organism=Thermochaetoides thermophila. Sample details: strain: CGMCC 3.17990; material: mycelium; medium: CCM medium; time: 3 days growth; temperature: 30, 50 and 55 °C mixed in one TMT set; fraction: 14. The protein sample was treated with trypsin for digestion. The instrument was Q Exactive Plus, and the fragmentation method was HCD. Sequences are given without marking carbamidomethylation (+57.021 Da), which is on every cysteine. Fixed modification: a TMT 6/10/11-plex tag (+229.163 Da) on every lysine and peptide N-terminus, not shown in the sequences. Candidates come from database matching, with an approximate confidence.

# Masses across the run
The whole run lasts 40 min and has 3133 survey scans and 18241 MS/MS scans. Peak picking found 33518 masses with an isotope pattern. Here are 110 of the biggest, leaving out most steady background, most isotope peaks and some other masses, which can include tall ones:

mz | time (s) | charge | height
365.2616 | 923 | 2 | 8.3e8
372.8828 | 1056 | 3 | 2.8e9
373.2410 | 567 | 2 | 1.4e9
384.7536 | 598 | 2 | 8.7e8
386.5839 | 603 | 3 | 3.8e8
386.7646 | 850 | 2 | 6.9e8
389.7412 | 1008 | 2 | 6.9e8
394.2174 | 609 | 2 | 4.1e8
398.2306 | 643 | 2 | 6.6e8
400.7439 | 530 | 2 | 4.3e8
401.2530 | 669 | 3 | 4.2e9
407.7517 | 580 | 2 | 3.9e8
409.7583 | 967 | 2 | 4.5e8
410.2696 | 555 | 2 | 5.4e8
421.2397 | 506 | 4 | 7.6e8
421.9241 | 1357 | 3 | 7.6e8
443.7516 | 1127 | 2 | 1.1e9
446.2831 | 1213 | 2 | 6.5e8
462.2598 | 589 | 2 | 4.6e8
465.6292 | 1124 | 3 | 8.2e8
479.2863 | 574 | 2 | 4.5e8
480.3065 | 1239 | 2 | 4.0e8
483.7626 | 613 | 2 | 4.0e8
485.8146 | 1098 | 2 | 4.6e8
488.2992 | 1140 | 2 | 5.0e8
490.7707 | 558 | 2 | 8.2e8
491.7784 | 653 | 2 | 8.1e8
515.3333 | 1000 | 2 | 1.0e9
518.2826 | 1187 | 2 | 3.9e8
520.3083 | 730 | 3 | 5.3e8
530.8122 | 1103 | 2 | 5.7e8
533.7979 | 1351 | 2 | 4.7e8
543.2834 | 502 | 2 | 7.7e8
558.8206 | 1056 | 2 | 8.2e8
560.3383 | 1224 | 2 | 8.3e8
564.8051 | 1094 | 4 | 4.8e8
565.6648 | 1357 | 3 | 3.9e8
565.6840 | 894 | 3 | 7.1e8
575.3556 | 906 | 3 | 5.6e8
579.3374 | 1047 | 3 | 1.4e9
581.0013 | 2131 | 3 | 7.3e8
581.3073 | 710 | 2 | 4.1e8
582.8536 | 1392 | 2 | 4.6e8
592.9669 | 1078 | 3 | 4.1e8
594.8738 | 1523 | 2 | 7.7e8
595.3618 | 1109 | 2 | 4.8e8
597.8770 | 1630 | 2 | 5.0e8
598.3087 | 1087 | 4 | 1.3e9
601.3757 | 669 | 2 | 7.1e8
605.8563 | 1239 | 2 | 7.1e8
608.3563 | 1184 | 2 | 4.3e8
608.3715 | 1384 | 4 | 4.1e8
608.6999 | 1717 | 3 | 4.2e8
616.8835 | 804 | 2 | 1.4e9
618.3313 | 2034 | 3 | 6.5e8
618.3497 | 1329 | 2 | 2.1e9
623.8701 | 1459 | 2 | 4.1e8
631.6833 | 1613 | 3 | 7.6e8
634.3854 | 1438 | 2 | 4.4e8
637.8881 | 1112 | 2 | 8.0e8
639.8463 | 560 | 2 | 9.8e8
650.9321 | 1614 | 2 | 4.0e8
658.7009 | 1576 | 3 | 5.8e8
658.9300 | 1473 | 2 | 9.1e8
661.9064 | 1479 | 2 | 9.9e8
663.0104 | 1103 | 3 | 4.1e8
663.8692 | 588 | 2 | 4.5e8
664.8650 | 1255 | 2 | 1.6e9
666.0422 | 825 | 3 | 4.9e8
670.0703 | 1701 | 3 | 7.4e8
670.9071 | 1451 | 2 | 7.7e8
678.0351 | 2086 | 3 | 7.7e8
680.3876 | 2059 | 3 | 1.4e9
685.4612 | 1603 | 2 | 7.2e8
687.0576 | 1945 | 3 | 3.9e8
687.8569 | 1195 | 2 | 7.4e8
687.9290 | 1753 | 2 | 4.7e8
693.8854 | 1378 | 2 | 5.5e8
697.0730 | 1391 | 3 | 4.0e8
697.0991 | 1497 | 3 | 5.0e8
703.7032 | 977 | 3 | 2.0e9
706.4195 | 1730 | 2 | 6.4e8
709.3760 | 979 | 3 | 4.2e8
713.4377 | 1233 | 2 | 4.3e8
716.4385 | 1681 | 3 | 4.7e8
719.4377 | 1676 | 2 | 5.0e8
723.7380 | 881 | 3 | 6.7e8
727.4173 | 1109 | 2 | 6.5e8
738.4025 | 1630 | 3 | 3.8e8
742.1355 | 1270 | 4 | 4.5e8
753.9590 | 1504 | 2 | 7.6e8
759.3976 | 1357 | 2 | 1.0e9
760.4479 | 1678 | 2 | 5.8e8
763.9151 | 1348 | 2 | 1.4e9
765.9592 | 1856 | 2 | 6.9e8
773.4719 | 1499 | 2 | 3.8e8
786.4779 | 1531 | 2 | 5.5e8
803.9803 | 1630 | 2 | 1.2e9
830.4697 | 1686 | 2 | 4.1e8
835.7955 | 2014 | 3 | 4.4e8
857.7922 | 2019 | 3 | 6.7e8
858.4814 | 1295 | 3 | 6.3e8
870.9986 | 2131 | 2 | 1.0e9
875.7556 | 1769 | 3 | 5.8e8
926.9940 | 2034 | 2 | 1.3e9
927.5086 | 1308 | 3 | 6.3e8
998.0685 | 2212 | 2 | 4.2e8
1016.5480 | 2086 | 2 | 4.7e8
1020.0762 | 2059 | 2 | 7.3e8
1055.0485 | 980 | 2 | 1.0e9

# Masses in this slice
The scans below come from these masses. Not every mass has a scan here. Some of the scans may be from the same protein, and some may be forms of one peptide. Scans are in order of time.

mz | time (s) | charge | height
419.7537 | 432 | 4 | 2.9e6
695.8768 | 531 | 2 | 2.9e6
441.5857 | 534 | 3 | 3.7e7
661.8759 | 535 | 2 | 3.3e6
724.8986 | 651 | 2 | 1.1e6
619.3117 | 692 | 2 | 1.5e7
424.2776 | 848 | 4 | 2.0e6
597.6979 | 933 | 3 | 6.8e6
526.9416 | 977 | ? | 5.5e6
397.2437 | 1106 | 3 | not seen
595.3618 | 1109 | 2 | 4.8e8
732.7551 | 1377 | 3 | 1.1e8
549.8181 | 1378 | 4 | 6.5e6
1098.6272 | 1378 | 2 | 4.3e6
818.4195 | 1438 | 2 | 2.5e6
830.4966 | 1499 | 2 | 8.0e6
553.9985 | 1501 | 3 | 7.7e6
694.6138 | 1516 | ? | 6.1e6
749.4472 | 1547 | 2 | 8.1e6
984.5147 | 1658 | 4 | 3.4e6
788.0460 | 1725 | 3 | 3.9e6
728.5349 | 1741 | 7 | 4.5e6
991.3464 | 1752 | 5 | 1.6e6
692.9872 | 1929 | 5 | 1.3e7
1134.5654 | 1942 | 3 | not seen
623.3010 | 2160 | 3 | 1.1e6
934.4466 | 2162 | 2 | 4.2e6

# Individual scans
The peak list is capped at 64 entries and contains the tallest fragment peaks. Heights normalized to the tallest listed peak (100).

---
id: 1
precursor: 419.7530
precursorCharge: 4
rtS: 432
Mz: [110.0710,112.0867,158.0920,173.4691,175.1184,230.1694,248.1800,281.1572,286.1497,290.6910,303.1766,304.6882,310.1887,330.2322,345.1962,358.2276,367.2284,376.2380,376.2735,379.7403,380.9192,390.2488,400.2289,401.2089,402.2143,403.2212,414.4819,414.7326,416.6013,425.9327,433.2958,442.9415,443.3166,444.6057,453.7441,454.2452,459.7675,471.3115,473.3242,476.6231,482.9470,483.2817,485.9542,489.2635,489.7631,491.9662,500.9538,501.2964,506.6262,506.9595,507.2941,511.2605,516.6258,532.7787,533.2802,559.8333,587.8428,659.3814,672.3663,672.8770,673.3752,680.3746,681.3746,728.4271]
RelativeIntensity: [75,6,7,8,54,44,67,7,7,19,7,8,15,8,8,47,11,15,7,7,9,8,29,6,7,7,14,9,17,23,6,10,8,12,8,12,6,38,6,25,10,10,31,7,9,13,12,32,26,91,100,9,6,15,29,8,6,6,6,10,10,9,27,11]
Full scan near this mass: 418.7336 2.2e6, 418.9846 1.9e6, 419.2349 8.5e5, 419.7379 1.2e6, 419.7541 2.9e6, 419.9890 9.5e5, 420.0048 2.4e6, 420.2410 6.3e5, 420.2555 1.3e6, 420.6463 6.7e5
ID: DKSEKPER
How sure: 45%
Source protein: Small ribosomal subunit protein uS10m (CTHT_0022500, G0S4E2, Chaetomium thermophilum), if the peptide is right
Peak labels:
- immonium R-NH3, 112.09
- y1-NH3, 158.09
- y1, 175.12
- intact tag, 230.17
- y2-H2O, 286.15
- b1, 345.20
- y4 2+, 379.74
- y3, 401.21
- b5 3+, 425.93
- y7 3+, 444.61
- b4 2+, 459.77
- b7 3+, 501.30

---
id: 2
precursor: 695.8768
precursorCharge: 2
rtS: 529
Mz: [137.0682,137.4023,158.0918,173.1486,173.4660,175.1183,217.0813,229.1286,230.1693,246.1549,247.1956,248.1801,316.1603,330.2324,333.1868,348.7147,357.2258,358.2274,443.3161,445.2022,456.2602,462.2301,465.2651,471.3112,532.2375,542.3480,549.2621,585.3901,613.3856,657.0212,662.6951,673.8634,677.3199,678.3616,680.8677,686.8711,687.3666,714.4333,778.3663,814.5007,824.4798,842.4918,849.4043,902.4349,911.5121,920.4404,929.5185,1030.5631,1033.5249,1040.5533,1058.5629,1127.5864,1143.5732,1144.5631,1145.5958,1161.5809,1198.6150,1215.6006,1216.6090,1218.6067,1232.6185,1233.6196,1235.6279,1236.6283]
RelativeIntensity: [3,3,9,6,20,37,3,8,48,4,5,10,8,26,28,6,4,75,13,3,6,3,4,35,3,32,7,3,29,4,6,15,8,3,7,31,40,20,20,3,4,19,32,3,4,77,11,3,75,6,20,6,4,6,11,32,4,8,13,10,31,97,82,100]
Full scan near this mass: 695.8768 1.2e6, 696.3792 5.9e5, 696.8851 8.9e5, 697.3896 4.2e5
ID: QIAATQSESAR
How sure: 99%
Source protein: Conserved oligomeric Golgi complex subunit 3 (CTHT_0016260, G0S277, Chaetomium thermophilum)
Peak labels:
- y1-NH3, 158.09
- y1, 175.12
- int. SE, 217.08
- y2-NH3, 229.13
- intact tag, 230.17
- y2, 246.15
- y3-NH3, 316.16
- a1, 330.23
- y3, 333.19
- b1, 358.23
- a2, 443.32
- y4-NH3, 445.20
- y4, 462.23
- b2, 471.31
- y5-NH3, 532.24
- b3, 542.35
- y5, 549.26
- a4, 585.39
- b4, 613.39
- y6, 677.32
- p-H2O 2+, 686.87
- p-NH3 2+, 687.37
- b5, 714.43
- y7, 778.37
- a6, 814.50
- b6-H2O, 824.48
- b6, 842.49
- y8, 849.40
- y9-H2O, 902.43
- b7-H2O, 911.51
- y9, 920.44
- b7, 929.52
- a8, 1030.56
- y10, 1033.52
- b8-H2O, 1040.55
- b8, 1058.56
- b9-H2O, 1127.59
- b9, 1145.60
- b10-H2O, 1198.62

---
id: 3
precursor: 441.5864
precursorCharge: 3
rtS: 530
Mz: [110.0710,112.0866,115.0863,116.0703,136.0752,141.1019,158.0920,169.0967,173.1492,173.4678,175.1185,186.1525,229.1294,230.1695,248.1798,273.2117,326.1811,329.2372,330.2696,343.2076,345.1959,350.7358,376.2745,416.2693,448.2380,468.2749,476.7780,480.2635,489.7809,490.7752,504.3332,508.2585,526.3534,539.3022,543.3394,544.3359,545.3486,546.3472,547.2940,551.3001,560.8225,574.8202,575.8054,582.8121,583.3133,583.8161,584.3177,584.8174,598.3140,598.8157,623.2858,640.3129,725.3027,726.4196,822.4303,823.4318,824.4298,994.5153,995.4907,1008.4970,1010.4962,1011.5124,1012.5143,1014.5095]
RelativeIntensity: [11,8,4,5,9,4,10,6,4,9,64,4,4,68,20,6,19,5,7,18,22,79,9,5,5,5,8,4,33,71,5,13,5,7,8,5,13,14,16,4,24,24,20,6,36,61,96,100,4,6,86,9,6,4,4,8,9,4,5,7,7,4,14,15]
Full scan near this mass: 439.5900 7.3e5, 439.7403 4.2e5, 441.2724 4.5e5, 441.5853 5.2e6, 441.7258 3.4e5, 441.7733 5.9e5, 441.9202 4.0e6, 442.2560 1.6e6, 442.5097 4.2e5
ID: DYDKPAR
How sure: 99%
Source protein: Eukaryotic translation initiation factor 3 subunit D (CTHT_0003590, G0RZN4, Chaetomium thermophilum)
Peak labels:
- immonium R-NH3, 112.09
- immonium Y, 136.08
- y1-NH3, 158.09
- y1, 175.12
- y2-NH3, 229.13
- intact tag, 230.17
- y3-NH3, 326.18
- y3, 343.21
- b1, 345.20
- y4 2+, 350.74
- a2, 480.26
- y6 2+, 489.78
- b4 2+, 490.78
- b2, 508.26
- int. KPA, 526.35
- b5 2+, 539.30
- b6 2+, 574.82
- b3, 623.29

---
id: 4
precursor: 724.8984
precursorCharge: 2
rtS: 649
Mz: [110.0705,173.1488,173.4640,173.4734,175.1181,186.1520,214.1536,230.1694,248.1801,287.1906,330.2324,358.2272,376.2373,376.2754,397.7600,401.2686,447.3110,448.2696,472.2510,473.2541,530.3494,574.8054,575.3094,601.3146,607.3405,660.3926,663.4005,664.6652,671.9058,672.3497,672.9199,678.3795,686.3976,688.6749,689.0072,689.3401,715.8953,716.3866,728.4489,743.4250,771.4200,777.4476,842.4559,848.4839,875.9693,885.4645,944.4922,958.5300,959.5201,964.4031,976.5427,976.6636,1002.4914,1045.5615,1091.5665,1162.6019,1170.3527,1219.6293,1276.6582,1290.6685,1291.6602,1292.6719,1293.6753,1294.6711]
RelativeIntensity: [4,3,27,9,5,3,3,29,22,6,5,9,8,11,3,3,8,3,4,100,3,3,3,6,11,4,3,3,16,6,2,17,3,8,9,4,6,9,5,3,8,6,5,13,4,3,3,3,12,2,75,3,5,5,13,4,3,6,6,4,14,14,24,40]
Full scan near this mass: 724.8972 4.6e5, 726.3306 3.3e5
ID: GAN[+0.9840]QAVACAK
How sure: 99%
Source protein: Ribokinase (CTHT_0030580, G0S3T6, Chaetomium thermophilum)
Peak labels:
- intact tag, 230.17
- b1, 287.19
- a2, 330.23
- b2, 358.23
- y1, 376.28
- y2, 447.31
- b3, 473.25
- b4, 601.31
- y3, 607.34
- b5, 672.35
- y4, 678.38
- p-H2O 2+, 715.90
- p-NH3 2+, 716.39
- a6, 743.43
- b6, 771.42
- y5, 777.45
- b7, 842.46
- y6, 848.48
- y7-NH3, 959.52
- y7, 976.54
- b8, 1002.49
- y8, 1091.57
- y9, 1162.60

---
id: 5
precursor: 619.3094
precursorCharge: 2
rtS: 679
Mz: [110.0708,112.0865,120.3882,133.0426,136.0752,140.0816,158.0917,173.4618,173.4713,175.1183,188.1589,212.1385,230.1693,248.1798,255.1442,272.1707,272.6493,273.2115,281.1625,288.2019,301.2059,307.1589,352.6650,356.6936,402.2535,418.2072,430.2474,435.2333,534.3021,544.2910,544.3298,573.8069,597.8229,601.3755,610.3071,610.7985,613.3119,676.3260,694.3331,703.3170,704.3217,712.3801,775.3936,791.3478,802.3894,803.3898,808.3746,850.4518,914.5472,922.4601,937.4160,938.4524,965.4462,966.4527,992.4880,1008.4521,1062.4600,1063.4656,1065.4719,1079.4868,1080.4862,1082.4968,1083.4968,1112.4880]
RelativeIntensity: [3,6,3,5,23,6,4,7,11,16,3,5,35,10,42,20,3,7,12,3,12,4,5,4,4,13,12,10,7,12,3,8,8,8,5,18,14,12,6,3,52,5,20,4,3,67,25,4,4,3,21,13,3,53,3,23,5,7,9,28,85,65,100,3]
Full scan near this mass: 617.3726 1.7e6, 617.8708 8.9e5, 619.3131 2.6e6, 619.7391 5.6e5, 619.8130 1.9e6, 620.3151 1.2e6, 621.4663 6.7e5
ID: AENCVYPR
How sure: 99%
Source protein: DUF8032 domain-containing protein (CTHT_0013980, G0S1L0, Chaetomium thermophilum)
Peak labels:
- immonium R-NH3, 112.09
- immonium C(cam), 133.04
- immonium Y, 136.08
- y1-NH3, 158.09
- y1, 175.12
- intact tag, 230.17
- y2-NH3, 255.14
- y2, 272.17
- a1, 273.21
- b1, 301.21
- a2, 402.25
- y3-NH3, 418.21
- b2, 430.25
- y3, 435.23
- y4, 534.30
- b3, 544.29
- p-H2O 2+, 610.31
- p-NH3 2+, 610.80
- a4, 676.33
- y5, 694.33
- b4, 704.32
- a5, 775.39
- y6-NH3, 791.35
- b5, 803.39
- y6, 808.37
- y7, 937.42
- a6, 938.45
- b6, 966.45

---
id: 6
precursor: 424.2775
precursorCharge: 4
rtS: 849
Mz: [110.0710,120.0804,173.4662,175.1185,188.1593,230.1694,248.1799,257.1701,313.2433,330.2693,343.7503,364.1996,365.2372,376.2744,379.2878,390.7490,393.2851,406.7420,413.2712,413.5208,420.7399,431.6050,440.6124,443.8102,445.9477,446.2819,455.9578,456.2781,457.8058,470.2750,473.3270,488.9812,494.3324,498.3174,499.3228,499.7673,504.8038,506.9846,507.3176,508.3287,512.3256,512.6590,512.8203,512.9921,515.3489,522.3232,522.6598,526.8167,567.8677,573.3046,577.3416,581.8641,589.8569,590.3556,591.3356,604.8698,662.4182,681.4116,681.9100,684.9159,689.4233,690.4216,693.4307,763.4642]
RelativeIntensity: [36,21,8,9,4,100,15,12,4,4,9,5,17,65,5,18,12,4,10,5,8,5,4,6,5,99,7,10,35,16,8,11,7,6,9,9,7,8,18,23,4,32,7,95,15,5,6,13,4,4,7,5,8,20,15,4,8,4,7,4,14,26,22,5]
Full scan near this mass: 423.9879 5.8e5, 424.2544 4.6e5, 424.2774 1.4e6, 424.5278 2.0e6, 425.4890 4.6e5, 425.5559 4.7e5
ID: VKVETFRK
How sure: 99%
Source protein: Inositol-1-monophosphatase (CTHT_0038440, G0S8K8, Chaetomium thermophilum)
Peak labels:
- immonium F, 120.08
- intact tag, 230.17
- b2 2+, 343.75
- y1, 376.27
- y4 2+, 390.75
- b3 2+, 393.29
- y7 3+, 455.96
- b4 2+, 457.81
- b5-H2O 2+, 499.32
- y6 2+, 504.80
- b5 2+, 508.33
- y2-NH3, 515.35
- b6 2+, 581.86
- y3-NH3, 662.42
- y4-NH3, 763.46

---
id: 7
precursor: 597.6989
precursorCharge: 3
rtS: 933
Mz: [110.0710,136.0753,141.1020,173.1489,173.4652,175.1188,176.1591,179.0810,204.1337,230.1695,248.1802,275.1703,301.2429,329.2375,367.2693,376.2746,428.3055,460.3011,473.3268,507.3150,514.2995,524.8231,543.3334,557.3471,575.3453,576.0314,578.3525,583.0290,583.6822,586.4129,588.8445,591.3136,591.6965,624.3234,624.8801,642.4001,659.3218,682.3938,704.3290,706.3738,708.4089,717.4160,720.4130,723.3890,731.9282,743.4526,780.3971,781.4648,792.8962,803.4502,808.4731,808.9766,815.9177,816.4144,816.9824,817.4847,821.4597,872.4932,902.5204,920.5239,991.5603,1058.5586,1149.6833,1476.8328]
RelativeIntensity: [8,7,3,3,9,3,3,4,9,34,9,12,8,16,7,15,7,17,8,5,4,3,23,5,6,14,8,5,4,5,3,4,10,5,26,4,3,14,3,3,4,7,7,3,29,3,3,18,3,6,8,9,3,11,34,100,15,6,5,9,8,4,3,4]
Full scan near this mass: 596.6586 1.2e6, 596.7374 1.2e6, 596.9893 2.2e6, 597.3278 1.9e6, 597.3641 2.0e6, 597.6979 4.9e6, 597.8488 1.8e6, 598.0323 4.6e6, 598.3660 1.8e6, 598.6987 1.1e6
ID: VVDVTEGEKK
How sure: 99%
Source protein: Phospholipase/carboxylesterase/thioesterase domain-containing protein (CTHT_0066650, G0SGK4, Chaetomium thermophilum)
Peak labels:
- intact tag, 230.17
- a1, 301.24
- b1, 329.24
- y2 2+, 367.27
- y1, 376.27
- b2, 428.31
- y4 2+, 460.30
- y5 2+, 524.82
- b3, 543.33
- y6 2+, 575.35
- p-H2O 3+, 591.70
- y7 2+, 624.88
- b4, 642.40
- y8 2+, 682.39
- b9 2+, 708.41
- y9 2+, 731.93
- b5, 743.45
- b6, 872.49
- b8, 1058.56
- y6, 1149.68

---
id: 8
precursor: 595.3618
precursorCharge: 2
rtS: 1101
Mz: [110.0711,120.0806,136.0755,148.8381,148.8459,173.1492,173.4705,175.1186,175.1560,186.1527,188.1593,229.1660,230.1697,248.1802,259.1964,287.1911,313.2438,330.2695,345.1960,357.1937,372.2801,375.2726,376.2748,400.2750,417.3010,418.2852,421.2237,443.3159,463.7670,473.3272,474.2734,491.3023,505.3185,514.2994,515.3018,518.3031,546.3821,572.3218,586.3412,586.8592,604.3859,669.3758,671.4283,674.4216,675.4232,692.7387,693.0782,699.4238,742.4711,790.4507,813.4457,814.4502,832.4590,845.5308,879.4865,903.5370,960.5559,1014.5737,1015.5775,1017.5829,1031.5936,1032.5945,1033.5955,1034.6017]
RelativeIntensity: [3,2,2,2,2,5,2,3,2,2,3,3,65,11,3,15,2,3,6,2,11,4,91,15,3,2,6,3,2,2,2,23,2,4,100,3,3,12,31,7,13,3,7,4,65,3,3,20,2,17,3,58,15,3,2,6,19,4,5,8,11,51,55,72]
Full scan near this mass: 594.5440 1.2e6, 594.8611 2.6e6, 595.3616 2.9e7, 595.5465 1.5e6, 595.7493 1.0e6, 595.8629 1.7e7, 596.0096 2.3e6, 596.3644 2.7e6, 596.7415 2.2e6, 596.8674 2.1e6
ID: GLDAIDK
How sure: 99%
Source protein: Plasma membrane ATPase (CTHT_0008510, G0S027, Chaetomium thermophilum)
Peak labels:
- intact tag, 230.17
- a1, 259.20
- b1, 287.19
- a2, 372.28
- y1, 376.27
- b2, 400.28
- y2-NH3, 474.27
- y2, 491.30
- b3, 515.30
- b4, 586.34
- y3, 604.39
- a5, 671.43
- y4, 675.42
- b5, 699.42
- y5, 790.45
- b6, 814.45
- y6, 903.54

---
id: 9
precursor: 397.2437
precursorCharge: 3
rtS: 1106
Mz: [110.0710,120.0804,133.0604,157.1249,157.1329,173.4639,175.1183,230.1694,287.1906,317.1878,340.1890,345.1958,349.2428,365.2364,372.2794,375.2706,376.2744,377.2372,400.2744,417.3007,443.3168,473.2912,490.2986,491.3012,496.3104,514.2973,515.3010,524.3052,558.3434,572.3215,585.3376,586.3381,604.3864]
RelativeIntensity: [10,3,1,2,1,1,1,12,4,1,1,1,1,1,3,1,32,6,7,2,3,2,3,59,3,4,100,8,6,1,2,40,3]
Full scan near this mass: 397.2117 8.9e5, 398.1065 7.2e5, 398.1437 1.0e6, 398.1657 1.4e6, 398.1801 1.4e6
Same neutral mass as scan 8, in a different charge state and at about the same time. Recurring here: that scan's b1, b2, b3, b4, y1, y2 and y3.
ID: GLDAIDK
How sure: 99%
Source protein: Plasma membrane ATPase (CTHT_0008510, G0S027, Chaetomium thermophilum)
Peak labels:
- intact tag, 230.17
- b1, 287.19
- a2, 372.28
- y1, 376.27
- b2, 400.27
- y2-H2O, 473.29
- y2, 491.30
- b3, 515.30
- a4, 558.34
- b4, 586.34
- y3, 604.39

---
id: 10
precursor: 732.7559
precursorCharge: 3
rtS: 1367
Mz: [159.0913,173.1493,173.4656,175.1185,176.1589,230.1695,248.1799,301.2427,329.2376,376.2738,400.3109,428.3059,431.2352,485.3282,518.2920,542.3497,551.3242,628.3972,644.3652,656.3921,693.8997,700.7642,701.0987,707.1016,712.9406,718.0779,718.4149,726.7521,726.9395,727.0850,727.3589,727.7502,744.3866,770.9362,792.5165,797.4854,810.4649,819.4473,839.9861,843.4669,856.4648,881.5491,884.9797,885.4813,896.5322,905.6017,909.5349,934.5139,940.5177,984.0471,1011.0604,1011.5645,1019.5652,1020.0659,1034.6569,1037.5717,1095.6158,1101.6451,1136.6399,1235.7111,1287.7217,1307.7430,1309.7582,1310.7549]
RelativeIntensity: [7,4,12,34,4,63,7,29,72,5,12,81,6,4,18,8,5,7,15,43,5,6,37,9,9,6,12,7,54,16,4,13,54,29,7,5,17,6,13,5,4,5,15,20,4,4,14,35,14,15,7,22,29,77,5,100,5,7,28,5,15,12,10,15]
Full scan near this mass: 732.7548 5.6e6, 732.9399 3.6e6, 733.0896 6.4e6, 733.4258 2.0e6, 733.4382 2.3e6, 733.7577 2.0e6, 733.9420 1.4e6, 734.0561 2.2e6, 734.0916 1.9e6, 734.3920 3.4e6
ID: VVGGNPGVWKPELTER
How sure: 99%
Source protein: Inositol-1-monophosphatase (CTHT_0038440, G0S8K8, Chaetomium thermophilum)
Peak labels:
- immonium W, 159.09
- y1, 175.12
- intact tag, 230.17
- a1, 301.24
- b1, 329.24
- a2, 400.31
- b2, 428.31
- b3, 485.33
- y4, 518.29
- b4, 542.35
- y7 2+, 551.32
- a5, 628.40
- y8 2+, 644.37
- b5, 656.39
- y9 2+, 693.90
- p-H2O 3+, 726.75
- b10 2+, 726.94
- p-NH3 3+, 727.09
- y6-NH3, 727.36
- y6, 744.39
- y11 2+, 770.94
- int. PGVWK, 797.49
- b7, 810.46
- y12-NH3 2+, 819.45
- b12 2+, 839.99
- y13 2+, 856.46
- y14 2+, 884.98
- y14 2+ 13C, 885.48
- b13 2+, 896.53
- b8, 909.53
- y15 2+, 934.51
- b15 2+, 1011.56
- b9, 1095.62
- y7, 1101.65
- y8, 1287.72

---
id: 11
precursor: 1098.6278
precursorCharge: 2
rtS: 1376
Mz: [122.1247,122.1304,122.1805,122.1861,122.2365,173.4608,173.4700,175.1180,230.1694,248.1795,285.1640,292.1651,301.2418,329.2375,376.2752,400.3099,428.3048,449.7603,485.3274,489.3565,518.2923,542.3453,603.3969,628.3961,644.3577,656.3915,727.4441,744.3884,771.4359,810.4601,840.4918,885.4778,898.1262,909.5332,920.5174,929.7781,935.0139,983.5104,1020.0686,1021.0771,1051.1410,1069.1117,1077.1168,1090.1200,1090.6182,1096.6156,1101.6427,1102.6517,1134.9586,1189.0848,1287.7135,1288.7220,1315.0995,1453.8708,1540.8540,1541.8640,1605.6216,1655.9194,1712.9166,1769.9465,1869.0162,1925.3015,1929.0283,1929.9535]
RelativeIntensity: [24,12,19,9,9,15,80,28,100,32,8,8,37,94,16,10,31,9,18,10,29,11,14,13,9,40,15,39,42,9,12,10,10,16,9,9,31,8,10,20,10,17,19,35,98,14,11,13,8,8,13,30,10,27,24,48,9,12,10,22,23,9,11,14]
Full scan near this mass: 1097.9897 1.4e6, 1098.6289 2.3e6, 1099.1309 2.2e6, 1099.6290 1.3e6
The same neutral mass as scan 10, at another charge and at about the same time. The peaks in common include that scan's b7, b8, y1, y4, y6, y7, y8 and y8 2+.
ID: VVGGNPGVWKPELTER
How sure: 99%
Source protein: Inositol-1-monophosphatase (CTHT_0038440, G0S8K8, Chaetomium thermophilum)
Peak labels:
- y1, 175.12
- intact tag, 230.17
- a1, 301.24
- b1, 329.24
- a2, 400.31
- b2, 428.30
- b3, 485.33
- y4, 518.29
- b4, 542.35
- a5, 628.40
- y8 2+, 644.36
- b5, 656.39
- y6, 744.39
- b7, 810.46
- b8, 909.53
- p-NH3 2+, 1090.12
- y7, 1101.64
- y7 13C, 1102.65
- y8, 1287.71
- y11, 1540.85

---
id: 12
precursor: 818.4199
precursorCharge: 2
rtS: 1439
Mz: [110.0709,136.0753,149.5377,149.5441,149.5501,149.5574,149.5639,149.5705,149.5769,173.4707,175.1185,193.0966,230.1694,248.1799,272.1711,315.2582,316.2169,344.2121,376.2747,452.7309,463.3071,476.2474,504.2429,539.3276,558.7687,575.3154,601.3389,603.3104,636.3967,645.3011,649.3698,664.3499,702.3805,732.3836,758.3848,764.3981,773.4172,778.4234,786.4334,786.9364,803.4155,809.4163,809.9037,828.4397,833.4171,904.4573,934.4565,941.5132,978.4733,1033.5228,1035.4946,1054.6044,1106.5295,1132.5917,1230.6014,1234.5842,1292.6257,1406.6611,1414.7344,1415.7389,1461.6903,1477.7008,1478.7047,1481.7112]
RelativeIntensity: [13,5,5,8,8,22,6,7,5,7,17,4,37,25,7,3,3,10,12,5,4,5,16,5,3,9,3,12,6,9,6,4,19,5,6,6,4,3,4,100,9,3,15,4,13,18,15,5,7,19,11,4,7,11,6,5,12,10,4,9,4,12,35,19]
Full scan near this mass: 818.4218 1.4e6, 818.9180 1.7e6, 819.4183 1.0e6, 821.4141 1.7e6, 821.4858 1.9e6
ID: NCVVMAMAQQVR
How sure: 99%
Source protein: Tubulin folding cofactor C-like protein (CTHT_0016400, G0S291, Chaetomium thermophilum)
Peak labels:
- y1, 175.12
- intact tag, 230.17
- a1, 316.22
- b1, 344.21
- a2, 476.25
- b2, 504.24
- a3, 575.32
- y5, 601.34
- b3, 603.31
- b4, 702.38
- y6, 732.38
- y7, 803.42
- p-H2O 2+, 809.42
- p-NH3 2+, 809.90
- b5, 833.42
- b6, 904.46
- y8, 934.46
- y9, 1033.52
- b7, 1035.49
- b8, 1106.53
- y10, 1132.59
- b9, 1234.58
- y11, 1292.63

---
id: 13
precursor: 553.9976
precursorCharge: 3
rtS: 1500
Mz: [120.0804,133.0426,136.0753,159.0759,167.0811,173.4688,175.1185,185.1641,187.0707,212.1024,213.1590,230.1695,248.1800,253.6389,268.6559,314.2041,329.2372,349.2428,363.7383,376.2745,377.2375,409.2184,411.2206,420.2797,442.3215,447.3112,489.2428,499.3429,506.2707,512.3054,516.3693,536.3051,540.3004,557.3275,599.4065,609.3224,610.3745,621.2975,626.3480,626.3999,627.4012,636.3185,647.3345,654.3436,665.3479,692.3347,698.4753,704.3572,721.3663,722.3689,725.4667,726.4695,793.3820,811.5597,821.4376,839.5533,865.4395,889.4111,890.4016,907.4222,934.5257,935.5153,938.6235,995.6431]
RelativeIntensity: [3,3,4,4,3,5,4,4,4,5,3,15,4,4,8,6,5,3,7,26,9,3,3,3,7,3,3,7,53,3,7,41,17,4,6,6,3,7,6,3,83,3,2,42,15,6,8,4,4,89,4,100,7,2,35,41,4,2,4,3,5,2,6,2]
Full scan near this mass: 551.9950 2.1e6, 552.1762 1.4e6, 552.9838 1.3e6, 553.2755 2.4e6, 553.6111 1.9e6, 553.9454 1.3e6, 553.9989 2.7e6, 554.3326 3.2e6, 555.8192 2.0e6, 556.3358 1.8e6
ID: VIGQVLVGECK
How sure: 99%
Source protein: Phospholipase/carboxylesterase/thioesterase domain-containing protein (CTHT_0066650, G0SGK4, Chaetomium thermophilum)
Peak labels:
- immonium C(cam), 133.04
- int. GE-CO, 159.08
- int. VL-CO, 185.16
- int. GE, 187.07
- int. VL, 213.16
- intact tag, 230.17
- y2 2+, 268.66
- b1, 329.24
- y1, 376.27
- y5 2+, 411.22
- b2, 442.32
- b3, 499.34
- y2, 536.31
- a4, 599.41
- b4-NH3, 610.37
- b4, 627.40
- y3-H2O, 647.33
- y3, 665.35
- a5, 698.48
- y4-H2O, 704.36
- y4, 722.37
- b5, 726.47
- a6, 811.56
- y5, 821.44
- b6, 839.55
- y6, 934.53
- b7, 938.62
- b8, 995.64
Probably mixed in: FYNPNTADPFSR [z=3] - y1 175.12, y3 409.22, y4 506.27, b2 540.30, y5 621.30, b3 654.34, y6 692.33, y7 793.38, b5 865.44, y8 907.42

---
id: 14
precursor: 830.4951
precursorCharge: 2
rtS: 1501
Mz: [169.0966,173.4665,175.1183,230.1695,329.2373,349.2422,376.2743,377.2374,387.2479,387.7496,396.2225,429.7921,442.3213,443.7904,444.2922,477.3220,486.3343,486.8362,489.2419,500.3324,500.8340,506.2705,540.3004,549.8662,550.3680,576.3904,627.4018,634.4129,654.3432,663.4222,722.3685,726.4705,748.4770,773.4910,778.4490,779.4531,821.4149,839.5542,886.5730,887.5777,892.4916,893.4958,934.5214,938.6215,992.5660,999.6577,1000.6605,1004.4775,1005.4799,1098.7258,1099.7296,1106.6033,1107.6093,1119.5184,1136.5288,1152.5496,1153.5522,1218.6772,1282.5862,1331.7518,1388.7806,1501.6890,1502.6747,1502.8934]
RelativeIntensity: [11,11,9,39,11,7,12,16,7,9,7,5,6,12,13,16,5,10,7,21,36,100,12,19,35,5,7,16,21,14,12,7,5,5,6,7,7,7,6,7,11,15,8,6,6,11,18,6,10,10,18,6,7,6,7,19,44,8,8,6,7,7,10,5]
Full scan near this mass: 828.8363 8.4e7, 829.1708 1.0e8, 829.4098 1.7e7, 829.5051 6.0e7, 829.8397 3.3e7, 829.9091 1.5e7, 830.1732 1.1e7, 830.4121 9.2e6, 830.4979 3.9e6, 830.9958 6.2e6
The same neutral mass as scan 13, in a different charge state and at about the same time. Recurring here: that scan's b2, b4, b5, b6, b7, y1, y4 and y6.
ID: VIGQVLVGECK
How sure: 90%
Source protein: Phospholipase/carboxylesterase/thioesterase domain-containing protein (CTHT_0066650, G0SGK4, Chaetomium thermophilum)
Peak labels:
- intact tag, 230.17
- b1, 329.24
- y1, 376.27
- b2, 442.32
- b4, 627.40
- y4, 722.37
- b5, 726.47
- b6, 839.55
- y6, 934.52
- b7, 938.62
- y9, 1218.68
- y10, 1331.75
Probably mixed in: FYNPNTADPFSR [z=2] - y1 175.12, y4 506.27, b2 540.30, b3 654.34, y9 1004.48, b8 1152.55

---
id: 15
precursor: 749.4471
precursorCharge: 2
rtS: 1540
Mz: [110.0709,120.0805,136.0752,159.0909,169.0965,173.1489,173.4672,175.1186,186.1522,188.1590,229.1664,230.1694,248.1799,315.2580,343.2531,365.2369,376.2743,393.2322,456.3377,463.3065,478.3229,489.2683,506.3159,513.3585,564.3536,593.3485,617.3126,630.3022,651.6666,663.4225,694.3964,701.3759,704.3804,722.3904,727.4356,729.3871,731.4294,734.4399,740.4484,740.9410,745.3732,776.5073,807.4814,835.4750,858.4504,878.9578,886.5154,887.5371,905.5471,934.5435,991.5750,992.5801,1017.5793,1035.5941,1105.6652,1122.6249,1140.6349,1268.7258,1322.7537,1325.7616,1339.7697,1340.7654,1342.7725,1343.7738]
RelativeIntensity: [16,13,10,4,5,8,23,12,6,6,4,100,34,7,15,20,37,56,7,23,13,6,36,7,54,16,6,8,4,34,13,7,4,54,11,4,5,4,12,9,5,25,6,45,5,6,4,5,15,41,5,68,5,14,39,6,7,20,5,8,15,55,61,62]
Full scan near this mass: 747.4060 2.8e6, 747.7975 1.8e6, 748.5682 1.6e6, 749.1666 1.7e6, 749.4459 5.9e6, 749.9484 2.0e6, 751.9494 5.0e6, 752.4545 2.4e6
ID: YISELVTSK
How sure: 99%
Source protein: 26S proteasome regulatory subunit rpn5-like protein (CTHT_0014020, G0S1L4, Chaetomium thermophilum)
Peak labels:
- immonium Y, 136.08
- intact tag, 230.17
- a1, 365.24
- y1, 376.27
- b1, 393.23
- y2, 463.31
- a2, 478.32
- b2, 506.32
- y3, 564.35
- b3, 593.35
- y4, 663.42
- a4, 694.40
- b4-H2O, 704.38
- b4, 722.39
- p-H2O 2+, 740.45
- p-NH3 2+, 740.94
- y5, 776.51
- a5, 807.48
- b5, 835.48
- y6-H2O, 887.54
- y6, 905.55
- b6, 934.54
- y7, 992.58
- b7-H2O, 1017.58
- b7, 1035.59
- y8, 1105.67
- b8, 1122.62

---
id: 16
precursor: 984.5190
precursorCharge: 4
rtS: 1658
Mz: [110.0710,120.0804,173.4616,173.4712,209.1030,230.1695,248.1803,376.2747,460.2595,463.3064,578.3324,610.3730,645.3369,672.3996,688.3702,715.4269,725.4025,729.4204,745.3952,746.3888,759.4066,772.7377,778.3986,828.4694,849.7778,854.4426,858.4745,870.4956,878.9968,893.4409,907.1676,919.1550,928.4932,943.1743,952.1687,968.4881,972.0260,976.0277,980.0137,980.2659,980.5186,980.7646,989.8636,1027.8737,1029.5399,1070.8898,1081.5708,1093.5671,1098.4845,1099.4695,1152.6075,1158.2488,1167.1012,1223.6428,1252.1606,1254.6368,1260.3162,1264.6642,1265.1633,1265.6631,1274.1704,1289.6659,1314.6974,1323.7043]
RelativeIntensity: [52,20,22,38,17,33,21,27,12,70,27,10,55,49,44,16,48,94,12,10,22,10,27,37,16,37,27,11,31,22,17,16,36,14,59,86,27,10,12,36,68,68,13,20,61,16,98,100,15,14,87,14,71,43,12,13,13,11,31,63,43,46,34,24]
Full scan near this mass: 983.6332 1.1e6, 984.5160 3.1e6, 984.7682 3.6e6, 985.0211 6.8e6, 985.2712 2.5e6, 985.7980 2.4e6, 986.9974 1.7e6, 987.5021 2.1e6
ID: TELDAVQKNPTTGEDQFITVHALNEFDSK
How sure: 99%
Source protein: Eukaryotic translation initiation factor 3 subunit D (CTHT_0003590, G0RZN4, Chaetomium thermophilum)
Peak labels:
- immonium H, 110.07
- immonium F, 120.08
- int. HA, 209.10
- intact tag, 230.17
- y1, 376.27
- b2, 460.26
- y2, 463.31
- y3, 578.33
- y9 2+, 645.34
- b8 2+, 672.40
- b4, 688.37
- y4, 725.40
- b9 2+, 729.42
- y11 2+, 745.40
- b5, 759.41
- b11 2+, 828.47
- y5, 854.44
- b6, 858.47
- b12 2+, 879.00
- b21 3+, 928.49
- b22 3+, 952.17
- y6, 968.49
- b14 2+, 972.03
- p-H2O 4+, 980.01
- p-NH3 4+, 980.27
- p-NH3 4+ 13C, 980.52
- p-NH3 4+ 13C2, 980.76
- b23 3+, 989.86
- b24 3+, 1027.87
- b15 2+, 1029.54
- b25 3+, 1070.89
- y7, 1081.57
- b16 2+, 1093.57
- y8, 1152.61
- b27 3+, 1158.25
- b17 2+, 1167.10
- b18 2+, 1223.64
- b19-H2O 2+, 1265.16
- b19-NH3 2+, 1265.66
- b19 2+, 1274.17
- y9, 1289.67
- b20-H2O 2+, 1314.70
- b20 2+, 1323.70

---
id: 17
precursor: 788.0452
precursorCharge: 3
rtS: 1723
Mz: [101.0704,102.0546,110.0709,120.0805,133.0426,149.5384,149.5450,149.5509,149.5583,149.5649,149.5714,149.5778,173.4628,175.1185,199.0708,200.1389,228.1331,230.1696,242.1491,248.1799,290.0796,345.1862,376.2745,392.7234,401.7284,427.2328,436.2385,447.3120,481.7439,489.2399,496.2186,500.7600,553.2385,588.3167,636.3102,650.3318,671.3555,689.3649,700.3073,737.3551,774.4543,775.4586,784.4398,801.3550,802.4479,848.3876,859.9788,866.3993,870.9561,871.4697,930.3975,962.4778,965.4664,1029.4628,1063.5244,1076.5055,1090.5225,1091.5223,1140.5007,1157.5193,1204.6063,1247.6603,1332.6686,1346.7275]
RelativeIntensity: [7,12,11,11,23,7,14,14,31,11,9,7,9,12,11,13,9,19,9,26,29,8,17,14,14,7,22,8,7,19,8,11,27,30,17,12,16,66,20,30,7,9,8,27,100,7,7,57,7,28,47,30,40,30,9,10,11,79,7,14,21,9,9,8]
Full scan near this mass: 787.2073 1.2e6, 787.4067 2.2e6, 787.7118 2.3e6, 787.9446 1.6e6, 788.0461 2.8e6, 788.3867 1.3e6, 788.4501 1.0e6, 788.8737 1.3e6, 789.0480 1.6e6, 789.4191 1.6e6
ID: AATDTLCELQVETFGSM[+15.9949]SR with an M+1 precursor
How sure: 99%
Source protein: 26S proteasome regulatory subunit rpn5-like protein (CTHT_0014020, G0S1L4, Chaetomium thermophilum)
Peak labels:
- immonium Q, 101.07
- immonium E, 102.05
- immonium F, 120.08
- immonium C(cam), 133.04
- y1, 175.12
- int. QV-CO, 200.14
- int. QV, 228.13
- intact tag, 230.17
- int. LQ, 242.15
- int. CE, 290.08
- y3-CH4SO, 345.19
- y5-CH4SO, 489.24
- y4, 496.22
- y5, 553.24
- b4, 588.32
- y6-CH4SO, 636.31
- b5-H2O, 671.36
- b5, 689.36
- y6, 700.31
- y7-CH4SO, 737.36
- a6, 774.45
- a6 13C, 775.46
- b6-H2O, 784.44
- y7, 801.36
- b6, 802.45
- y8-CH4SO, 866.40
- y8, 930.40
- b7, 962.48
- y9-CH4SO, 965.47
- y9, 1029.46
- a8, 1063.52
- b8, 1091.52
- y10-NH3, 1140.50
- y10, 1157.52
- b9, 1204.61
- b10, 1332.67

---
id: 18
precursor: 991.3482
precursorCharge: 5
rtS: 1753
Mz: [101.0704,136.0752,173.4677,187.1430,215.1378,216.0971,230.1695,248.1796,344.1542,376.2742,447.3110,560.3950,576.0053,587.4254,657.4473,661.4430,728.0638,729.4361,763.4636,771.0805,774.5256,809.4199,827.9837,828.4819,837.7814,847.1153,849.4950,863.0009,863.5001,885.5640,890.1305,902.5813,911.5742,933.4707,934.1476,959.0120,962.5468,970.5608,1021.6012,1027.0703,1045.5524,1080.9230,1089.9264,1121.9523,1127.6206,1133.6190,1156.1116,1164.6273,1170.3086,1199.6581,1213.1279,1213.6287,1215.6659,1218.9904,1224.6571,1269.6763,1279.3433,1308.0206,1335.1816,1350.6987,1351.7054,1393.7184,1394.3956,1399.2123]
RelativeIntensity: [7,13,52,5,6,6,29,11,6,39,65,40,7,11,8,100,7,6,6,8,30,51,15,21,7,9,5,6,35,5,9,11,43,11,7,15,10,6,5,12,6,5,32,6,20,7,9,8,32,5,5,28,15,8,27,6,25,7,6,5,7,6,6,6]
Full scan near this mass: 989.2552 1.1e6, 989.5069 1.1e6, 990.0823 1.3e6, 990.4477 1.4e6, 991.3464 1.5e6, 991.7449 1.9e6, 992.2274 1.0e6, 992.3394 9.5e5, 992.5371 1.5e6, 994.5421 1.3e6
ID: KPKPEEEEAPTEEEDLEELKLQYYSQQITLAK with an M+1 precursor
How sure: 98%
Source protein: 26S proteasome regulatory subunit rpn5-like protein (CTHT_0014020, G0S1L4, Chaetomium thermophilum)
Peak labels:
- immonium Q, 101.07
- immonium Y, 136.08
- int. IT-CO, 187.14
- int. IT, 215.14
- int. SQ, 216.10
- intact tag, 230.17
- int. SQQ, 344.15
- y1, 376.27
- y2, 447.31
- y3, 560.40
- b9 3+, 576.01
- b1, 587.43
- y4, 661.44
- b13 3+, 728.06
- int. EELK, 729.44
- b7 2+, 763.46
- b14 3+, 771.08
- y5, 774.53
- b15 3+, 809.42
- b8 2+, 827.98
- b8 2+ 13C, 828.48
- b16 3+, 847.12
- b9 2+, 863.50
- y6-NH3, 885.56
- b17 3+, 890.13
- y6, 902.58
- b11 2+, 962.55
- y13 2+, 1021.60
- b12 2+, 1027.07
- b20 3+, 1089.93
- b21 3+, 1127.62
- b14 2+, 1156.11
- b22 3+, 1170.31
- b15 2+, 1213.63
- b23 3+, 1224.66
- b25 3+, 1308.02
- b26 3+, 1350.70
- b18 2+, 1399.21

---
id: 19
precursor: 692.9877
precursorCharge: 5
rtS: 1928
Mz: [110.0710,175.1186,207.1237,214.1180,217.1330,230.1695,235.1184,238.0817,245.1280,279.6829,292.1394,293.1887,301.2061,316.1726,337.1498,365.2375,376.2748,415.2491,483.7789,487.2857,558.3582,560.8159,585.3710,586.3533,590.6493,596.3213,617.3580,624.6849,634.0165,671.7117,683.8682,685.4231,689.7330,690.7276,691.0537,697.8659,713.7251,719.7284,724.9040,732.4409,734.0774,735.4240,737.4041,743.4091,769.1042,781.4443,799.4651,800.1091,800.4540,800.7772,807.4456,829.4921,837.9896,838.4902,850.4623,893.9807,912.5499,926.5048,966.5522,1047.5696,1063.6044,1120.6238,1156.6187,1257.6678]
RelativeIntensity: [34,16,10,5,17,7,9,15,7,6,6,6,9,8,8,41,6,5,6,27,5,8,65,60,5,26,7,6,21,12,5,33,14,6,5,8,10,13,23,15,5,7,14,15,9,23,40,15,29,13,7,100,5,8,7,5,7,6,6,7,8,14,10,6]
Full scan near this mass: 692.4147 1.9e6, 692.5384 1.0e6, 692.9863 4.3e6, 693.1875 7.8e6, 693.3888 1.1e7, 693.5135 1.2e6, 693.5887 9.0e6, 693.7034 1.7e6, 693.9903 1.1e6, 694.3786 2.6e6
ID: no peptide assigned

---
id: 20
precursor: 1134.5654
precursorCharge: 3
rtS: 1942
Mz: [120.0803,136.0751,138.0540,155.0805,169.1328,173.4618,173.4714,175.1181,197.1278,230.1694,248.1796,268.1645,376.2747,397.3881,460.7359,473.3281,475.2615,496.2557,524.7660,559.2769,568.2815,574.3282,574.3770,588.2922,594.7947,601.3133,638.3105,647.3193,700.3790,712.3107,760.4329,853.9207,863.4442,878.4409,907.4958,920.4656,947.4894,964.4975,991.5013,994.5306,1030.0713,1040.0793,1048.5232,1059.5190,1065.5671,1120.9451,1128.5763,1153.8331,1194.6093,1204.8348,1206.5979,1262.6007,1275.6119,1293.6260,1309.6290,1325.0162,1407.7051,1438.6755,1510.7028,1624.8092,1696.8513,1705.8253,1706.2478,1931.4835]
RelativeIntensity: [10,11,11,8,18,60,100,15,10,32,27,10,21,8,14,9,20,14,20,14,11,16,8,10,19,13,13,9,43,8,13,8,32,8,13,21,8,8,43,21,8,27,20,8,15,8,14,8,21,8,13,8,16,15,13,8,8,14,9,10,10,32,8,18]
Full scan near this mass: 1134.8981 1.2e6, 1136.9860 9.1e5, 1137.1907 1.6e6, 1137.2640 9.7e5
ID: DQQVYGAGSASLFAAPVAEDEASFSVVSNVR with an M+1 precursor
How sure: 99%
Source protein: Eukaryotic translation initiation factor 3 subunit D (CTHT_0003590, G0RZN4, Chaetomium thermophilum)
Peak labels:
- immonium F, 120.08
- immonium Y, 136.08
- int. PV-CO, 169.13
- y1, 175.12
- int. PV, 197.13
- intact tag, 230.17
- int. APV, 268.16
- y4, 475.26
- y5, 574.33
- b3, 601.31
- b4, 700.38
- y7, 760.43
- b5, 863.44
- y8, 907.50
- b6, 920.47
- b7, 991.50
- y9, 994.53
- b8, 1048.52
- y10, 1065.57
- y11, 1194.61
- b10, 1206.60
- b11-H2O, 1275.61
- b11, 1293.63
- y12, 1309.63
- y13, 1438.68
- b14, 1624.81
- y16, 1705.83

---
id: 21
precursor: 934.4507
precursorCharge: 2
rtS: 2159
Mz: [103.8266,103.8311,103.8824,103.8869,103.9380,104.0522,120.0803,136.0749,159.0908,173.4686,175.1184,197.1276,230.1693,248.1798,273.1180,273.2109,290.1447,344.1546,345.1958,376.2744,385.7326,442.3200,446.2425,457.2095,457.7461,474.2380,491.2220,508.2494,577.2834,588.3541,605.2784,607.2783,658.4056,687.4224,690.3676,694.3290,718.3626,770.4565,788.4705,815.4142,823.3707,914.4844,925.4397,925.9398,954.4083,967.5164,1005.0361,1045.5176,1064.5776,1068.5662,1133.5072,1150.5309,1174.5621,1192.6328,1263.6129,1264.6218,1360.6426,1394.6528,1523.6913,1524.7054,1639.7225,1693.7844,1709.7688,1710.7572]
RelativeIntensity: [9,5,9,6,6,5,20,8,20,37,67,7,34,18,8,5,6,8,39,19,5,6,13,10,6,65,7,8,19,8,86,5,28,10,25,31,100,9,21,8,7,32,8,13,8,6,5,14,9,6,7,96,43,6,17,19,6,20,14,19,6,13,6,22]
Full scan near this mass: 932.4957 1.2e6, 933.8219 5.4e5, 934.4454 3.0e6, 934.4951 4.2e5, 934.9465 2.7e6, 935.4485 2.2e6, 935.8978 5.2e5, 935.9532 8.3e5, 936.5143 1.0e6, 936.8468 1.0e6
ID: DEMLPVMEWFADR
How sure: 99%
Source protein: Phospholipase/carboxylesterase/thioesterase domain-containing protein (CTHT_0066650, G0SGK4, Chaetomium thermophilum)
Peak labels:
- immonium M, 104.05
- immonium F, 120.08
- immonium W, 159.09
- y1, 175.12
- int. PV, 197.13
- intact tag, 230.17
- y2-NH3, 273.12
- y2, 290.14
- y3-NH3, 344.15
- b1, 345.20
- a2, 446.24
- int. PVME, 457.21
- b2, 474.24
- y4-NH3, 491.22
- y4, 508.25
- a3, 577.28
- b3, 605.28
- a4, 690.37
- y5, 694.33
- b4, 718.36
- b5, 815.41
- y6, 823.37
- b6, 914.48
- p-H2O 2+, 925.44
- p-NH3 2+, 925.94
- y7, 954.41
- b7, 1045.52
- y9-NH3, 1133.51
- y9, 1150.53
- b8, 1174.56
- y10, 1263.61
- y10 13C, 1264.62
- b9, 1360.64
- y11, 1394.65
- y12, 1523.69
- y12 13C, 1524.71
- b12, 1693.78

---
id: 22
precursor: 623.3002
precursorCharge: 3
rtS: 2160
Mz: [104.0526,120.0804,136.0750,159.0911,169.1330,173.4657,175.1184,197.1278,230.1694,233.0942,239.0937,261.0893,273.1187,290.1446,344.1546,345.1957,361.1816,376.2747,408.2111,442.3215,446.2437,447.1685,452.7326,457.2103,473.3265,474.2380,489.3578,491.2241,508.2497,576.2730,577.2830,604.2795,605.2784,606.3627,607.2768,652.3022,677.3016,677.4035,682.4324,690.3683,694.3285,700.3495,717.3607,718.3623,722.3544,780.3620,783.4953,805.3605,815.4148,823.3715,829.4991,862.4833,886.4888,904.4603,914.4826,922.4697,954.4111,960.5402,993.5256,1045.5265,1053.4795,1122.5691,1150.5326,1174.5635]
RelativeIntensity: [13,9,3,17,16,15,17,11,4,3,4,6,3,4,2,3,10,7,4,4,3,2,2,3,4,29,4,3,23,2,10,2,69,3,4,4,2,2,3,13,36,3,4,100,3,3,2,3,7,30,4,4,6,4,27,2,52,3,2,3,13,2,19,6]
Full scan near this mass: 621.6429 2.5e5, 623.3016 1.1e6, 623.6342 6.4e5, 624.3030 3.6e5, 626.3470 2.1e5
The same neutral mass as scan 21, at another charge and at about the same time. Shared peaks include that scan's b8, y1, y2, y4, y5, y6, y7 and y9.
ID: DEMLPVMEWFADR
How sure: 99%
Source protein: Phospholipase/carboxylesterase/thioesterase domain-containing protein (CTHT_0066650, G0SGK4, Chaetomium thermophilum)
Peak labels:
- immonium M, 104.05
- immonium F, 120.08
- immonium W, 159.09
- int. PV-CO, 169.13
- y1, 175.12
- int. PV, 197.13
- intact tag, 230.17
- int. EM-CO, 233.09
- int. EM, 261.09
- y2-NH3, 273.12
- y2, 290.14
- y3-NH3, 344.15
- b1, 345.20
- y3, 361.18
- a2, 446.24
- int. MEW, 447.17
- int. PVME, 457.21
- b2, 474.24
- y4-NH3, 491.22
- y4, 508.25
- a3, 577.28
- b3, 605.28
- y5-NH3, 677.30
- a4, 690.37
- y5, 694.33
- b4-H2O, 700.35
- b4, 718.36
- y6-H2O, 805.36
- b5, 815.41
- y6, 823.37
- a6, 886.49
- b6, 914.48
- y7, 954.41
- b7, 1045.53
- y8, 1053.48
- y9, 1150.53
- b8, 1174.56

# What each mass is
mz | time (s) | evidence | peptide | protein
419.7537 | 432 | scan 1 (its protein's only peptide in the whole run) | DKSEKPER (only a guess) | Small ribosomal subunit protein uS10m (G0S4E2), if the peptide is right (rests on one peptide)
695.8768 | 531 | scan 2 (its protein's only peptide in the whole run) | QIAATQSESAR | Conserved oligomeric Golgi complex subunit 3 (G0S277) (rests on one peptide)
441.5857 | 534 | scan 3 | DYDKPAR | Eukaryotic translation initiation factor 3 subunit D (G0RZN4)
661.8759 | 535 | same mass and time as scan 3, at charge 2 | DYDKPAR | Eukaryotic translation initiation factor 3 subunit D (G0RZN4)
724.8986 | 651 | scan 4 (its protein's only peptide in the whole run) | GAN[+0.9840]QAVACAK | Ribokinase (G0S3T6) (rests on one peptide)
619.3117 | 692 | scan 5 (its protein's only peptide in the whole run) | AENCVYPR | DUF8032 domain-containing protein (G0S1L0) (rests on one peptide)
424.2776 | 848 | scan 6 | VKVETFRK | Inositol-1-monophosphatase (G0S8K8)
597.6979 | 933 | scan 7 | VVDVTEGEKK | Phospholipase/carboxylesterase/thioesterase domain-containing protein (G0SGK4)
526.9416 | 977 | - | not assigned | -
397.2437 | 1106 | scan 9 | GLDAIDK | Plasma membrane ATPase (G0S027)
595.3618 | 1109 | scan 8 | GLDAIDK | Plasma membrane ATPase (G0S027)
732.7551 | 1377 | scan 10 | VVGGNPGVWKPELTER | Inositol-1-monophosphatase (G0S8K8)
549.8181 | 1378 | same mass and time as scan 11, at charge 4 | VVGGNPGVWKPELTER | Inositol-1-monophosphatase (G0S8K8)
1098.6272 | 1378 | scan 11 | VVGGNPGVWKPELTER | Inositol-1-monophosphatase (G0S8K8)
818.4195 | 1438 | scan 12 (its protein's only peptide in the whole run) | NCVVMAMAQQVR | Tubulin folding cofactor C-like protein (G0S291) (rests on one peptide)
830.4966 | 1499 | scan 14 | VIGQVLVGECK | Phospholipase/carboxylesterase/thioesterase domain-containing protein (G0SGK4)
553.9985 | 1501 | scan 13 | VIGQVLVGECK | Phospholipase/carboxylesterase/thioesterase domain-containing protein (G0SGK4)
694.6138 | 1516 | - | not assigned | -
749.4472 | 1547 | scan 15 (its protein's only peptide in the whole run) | YISELVTSK | 26S proteasome regulatory subunit rpn5-like protein (G0S1L4) (rests on one peptide)
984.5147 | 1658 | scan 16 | TELDAVQKNPTTGEDQFITVHALNEFDSK | Eukaryotic translation initiation factor 3 subunit D (G0RZN4)
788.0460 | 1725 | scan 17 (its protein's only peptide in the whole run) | AATDTLCELQVETFGSM[+15.9949]SR with an M+1 precursor | 26S proteasome regulatory subunit rpn5-like protein (G0S1L4) (rests on one peptide)
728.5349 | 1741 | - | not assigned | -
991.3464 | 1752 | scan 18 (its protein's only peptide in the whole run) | KPKPEEEEAPTEEEDLEELKLQYYSQQITLAK with an M+1 precursor | 26S proteasome regulatory subunit rpn5-like protein (G0S1L4) (rests on one peptide)
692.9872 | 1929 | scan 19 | not assigned | -
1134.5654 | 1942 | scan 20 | DQQVYGAGSASLFAAPVAEDEASFSVVSNVR with an M+1 precursor | Eukaryotic translation initiation factor 3 subunit D (G0RZN4)
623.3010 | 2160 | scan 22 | DEMLPVMEWFADR | Phospholipase/carboxylesterase/thioesterase domain-containing protein (G0SGK4)
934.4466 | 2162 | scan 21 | DEMLPVMEWFADR | Phospholipase/carboxylesterase/thioesterase domain-containing protein (G0SGK4)

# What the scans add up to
- Scans 3, 16 and 20: 3 peptides of Eukaryotic translation initiation factor 3 subunit D (CTHT_0003590, G0RZN4, Chaetomium thermophilum). These scans cover residues 75-105, 168-174 and 400-428 of its 1494 residues.
- Scans 6, 10 and 11: 2 peptides of Inositol-1-monophosphatase (CTHT_0038440, G0S8K8, Chaetomium thermophilum). These scans cover residues 189-196 and 256-271 of its 303 residues.
- Scans 7, 13, 14, 21 and 22: 3 peptides of Phospholipase/carboxylesterase/thioesterase domain-containing protein (CTHT_0066650, G0SGK4, Chaetomium thermophilum). These scans cover residues 137-147, 178-187 and 266-278 of its 286 residues.
- Scans 15, 17 and 18: 3 peptides of 26S proteasome regulatory subunit rpn5-like protein (CTHT_0014020, G0S1L4, Chaetomium thermophilum). These scans cover residues 152-170, 226-257 and 413-421 of its 493 residues.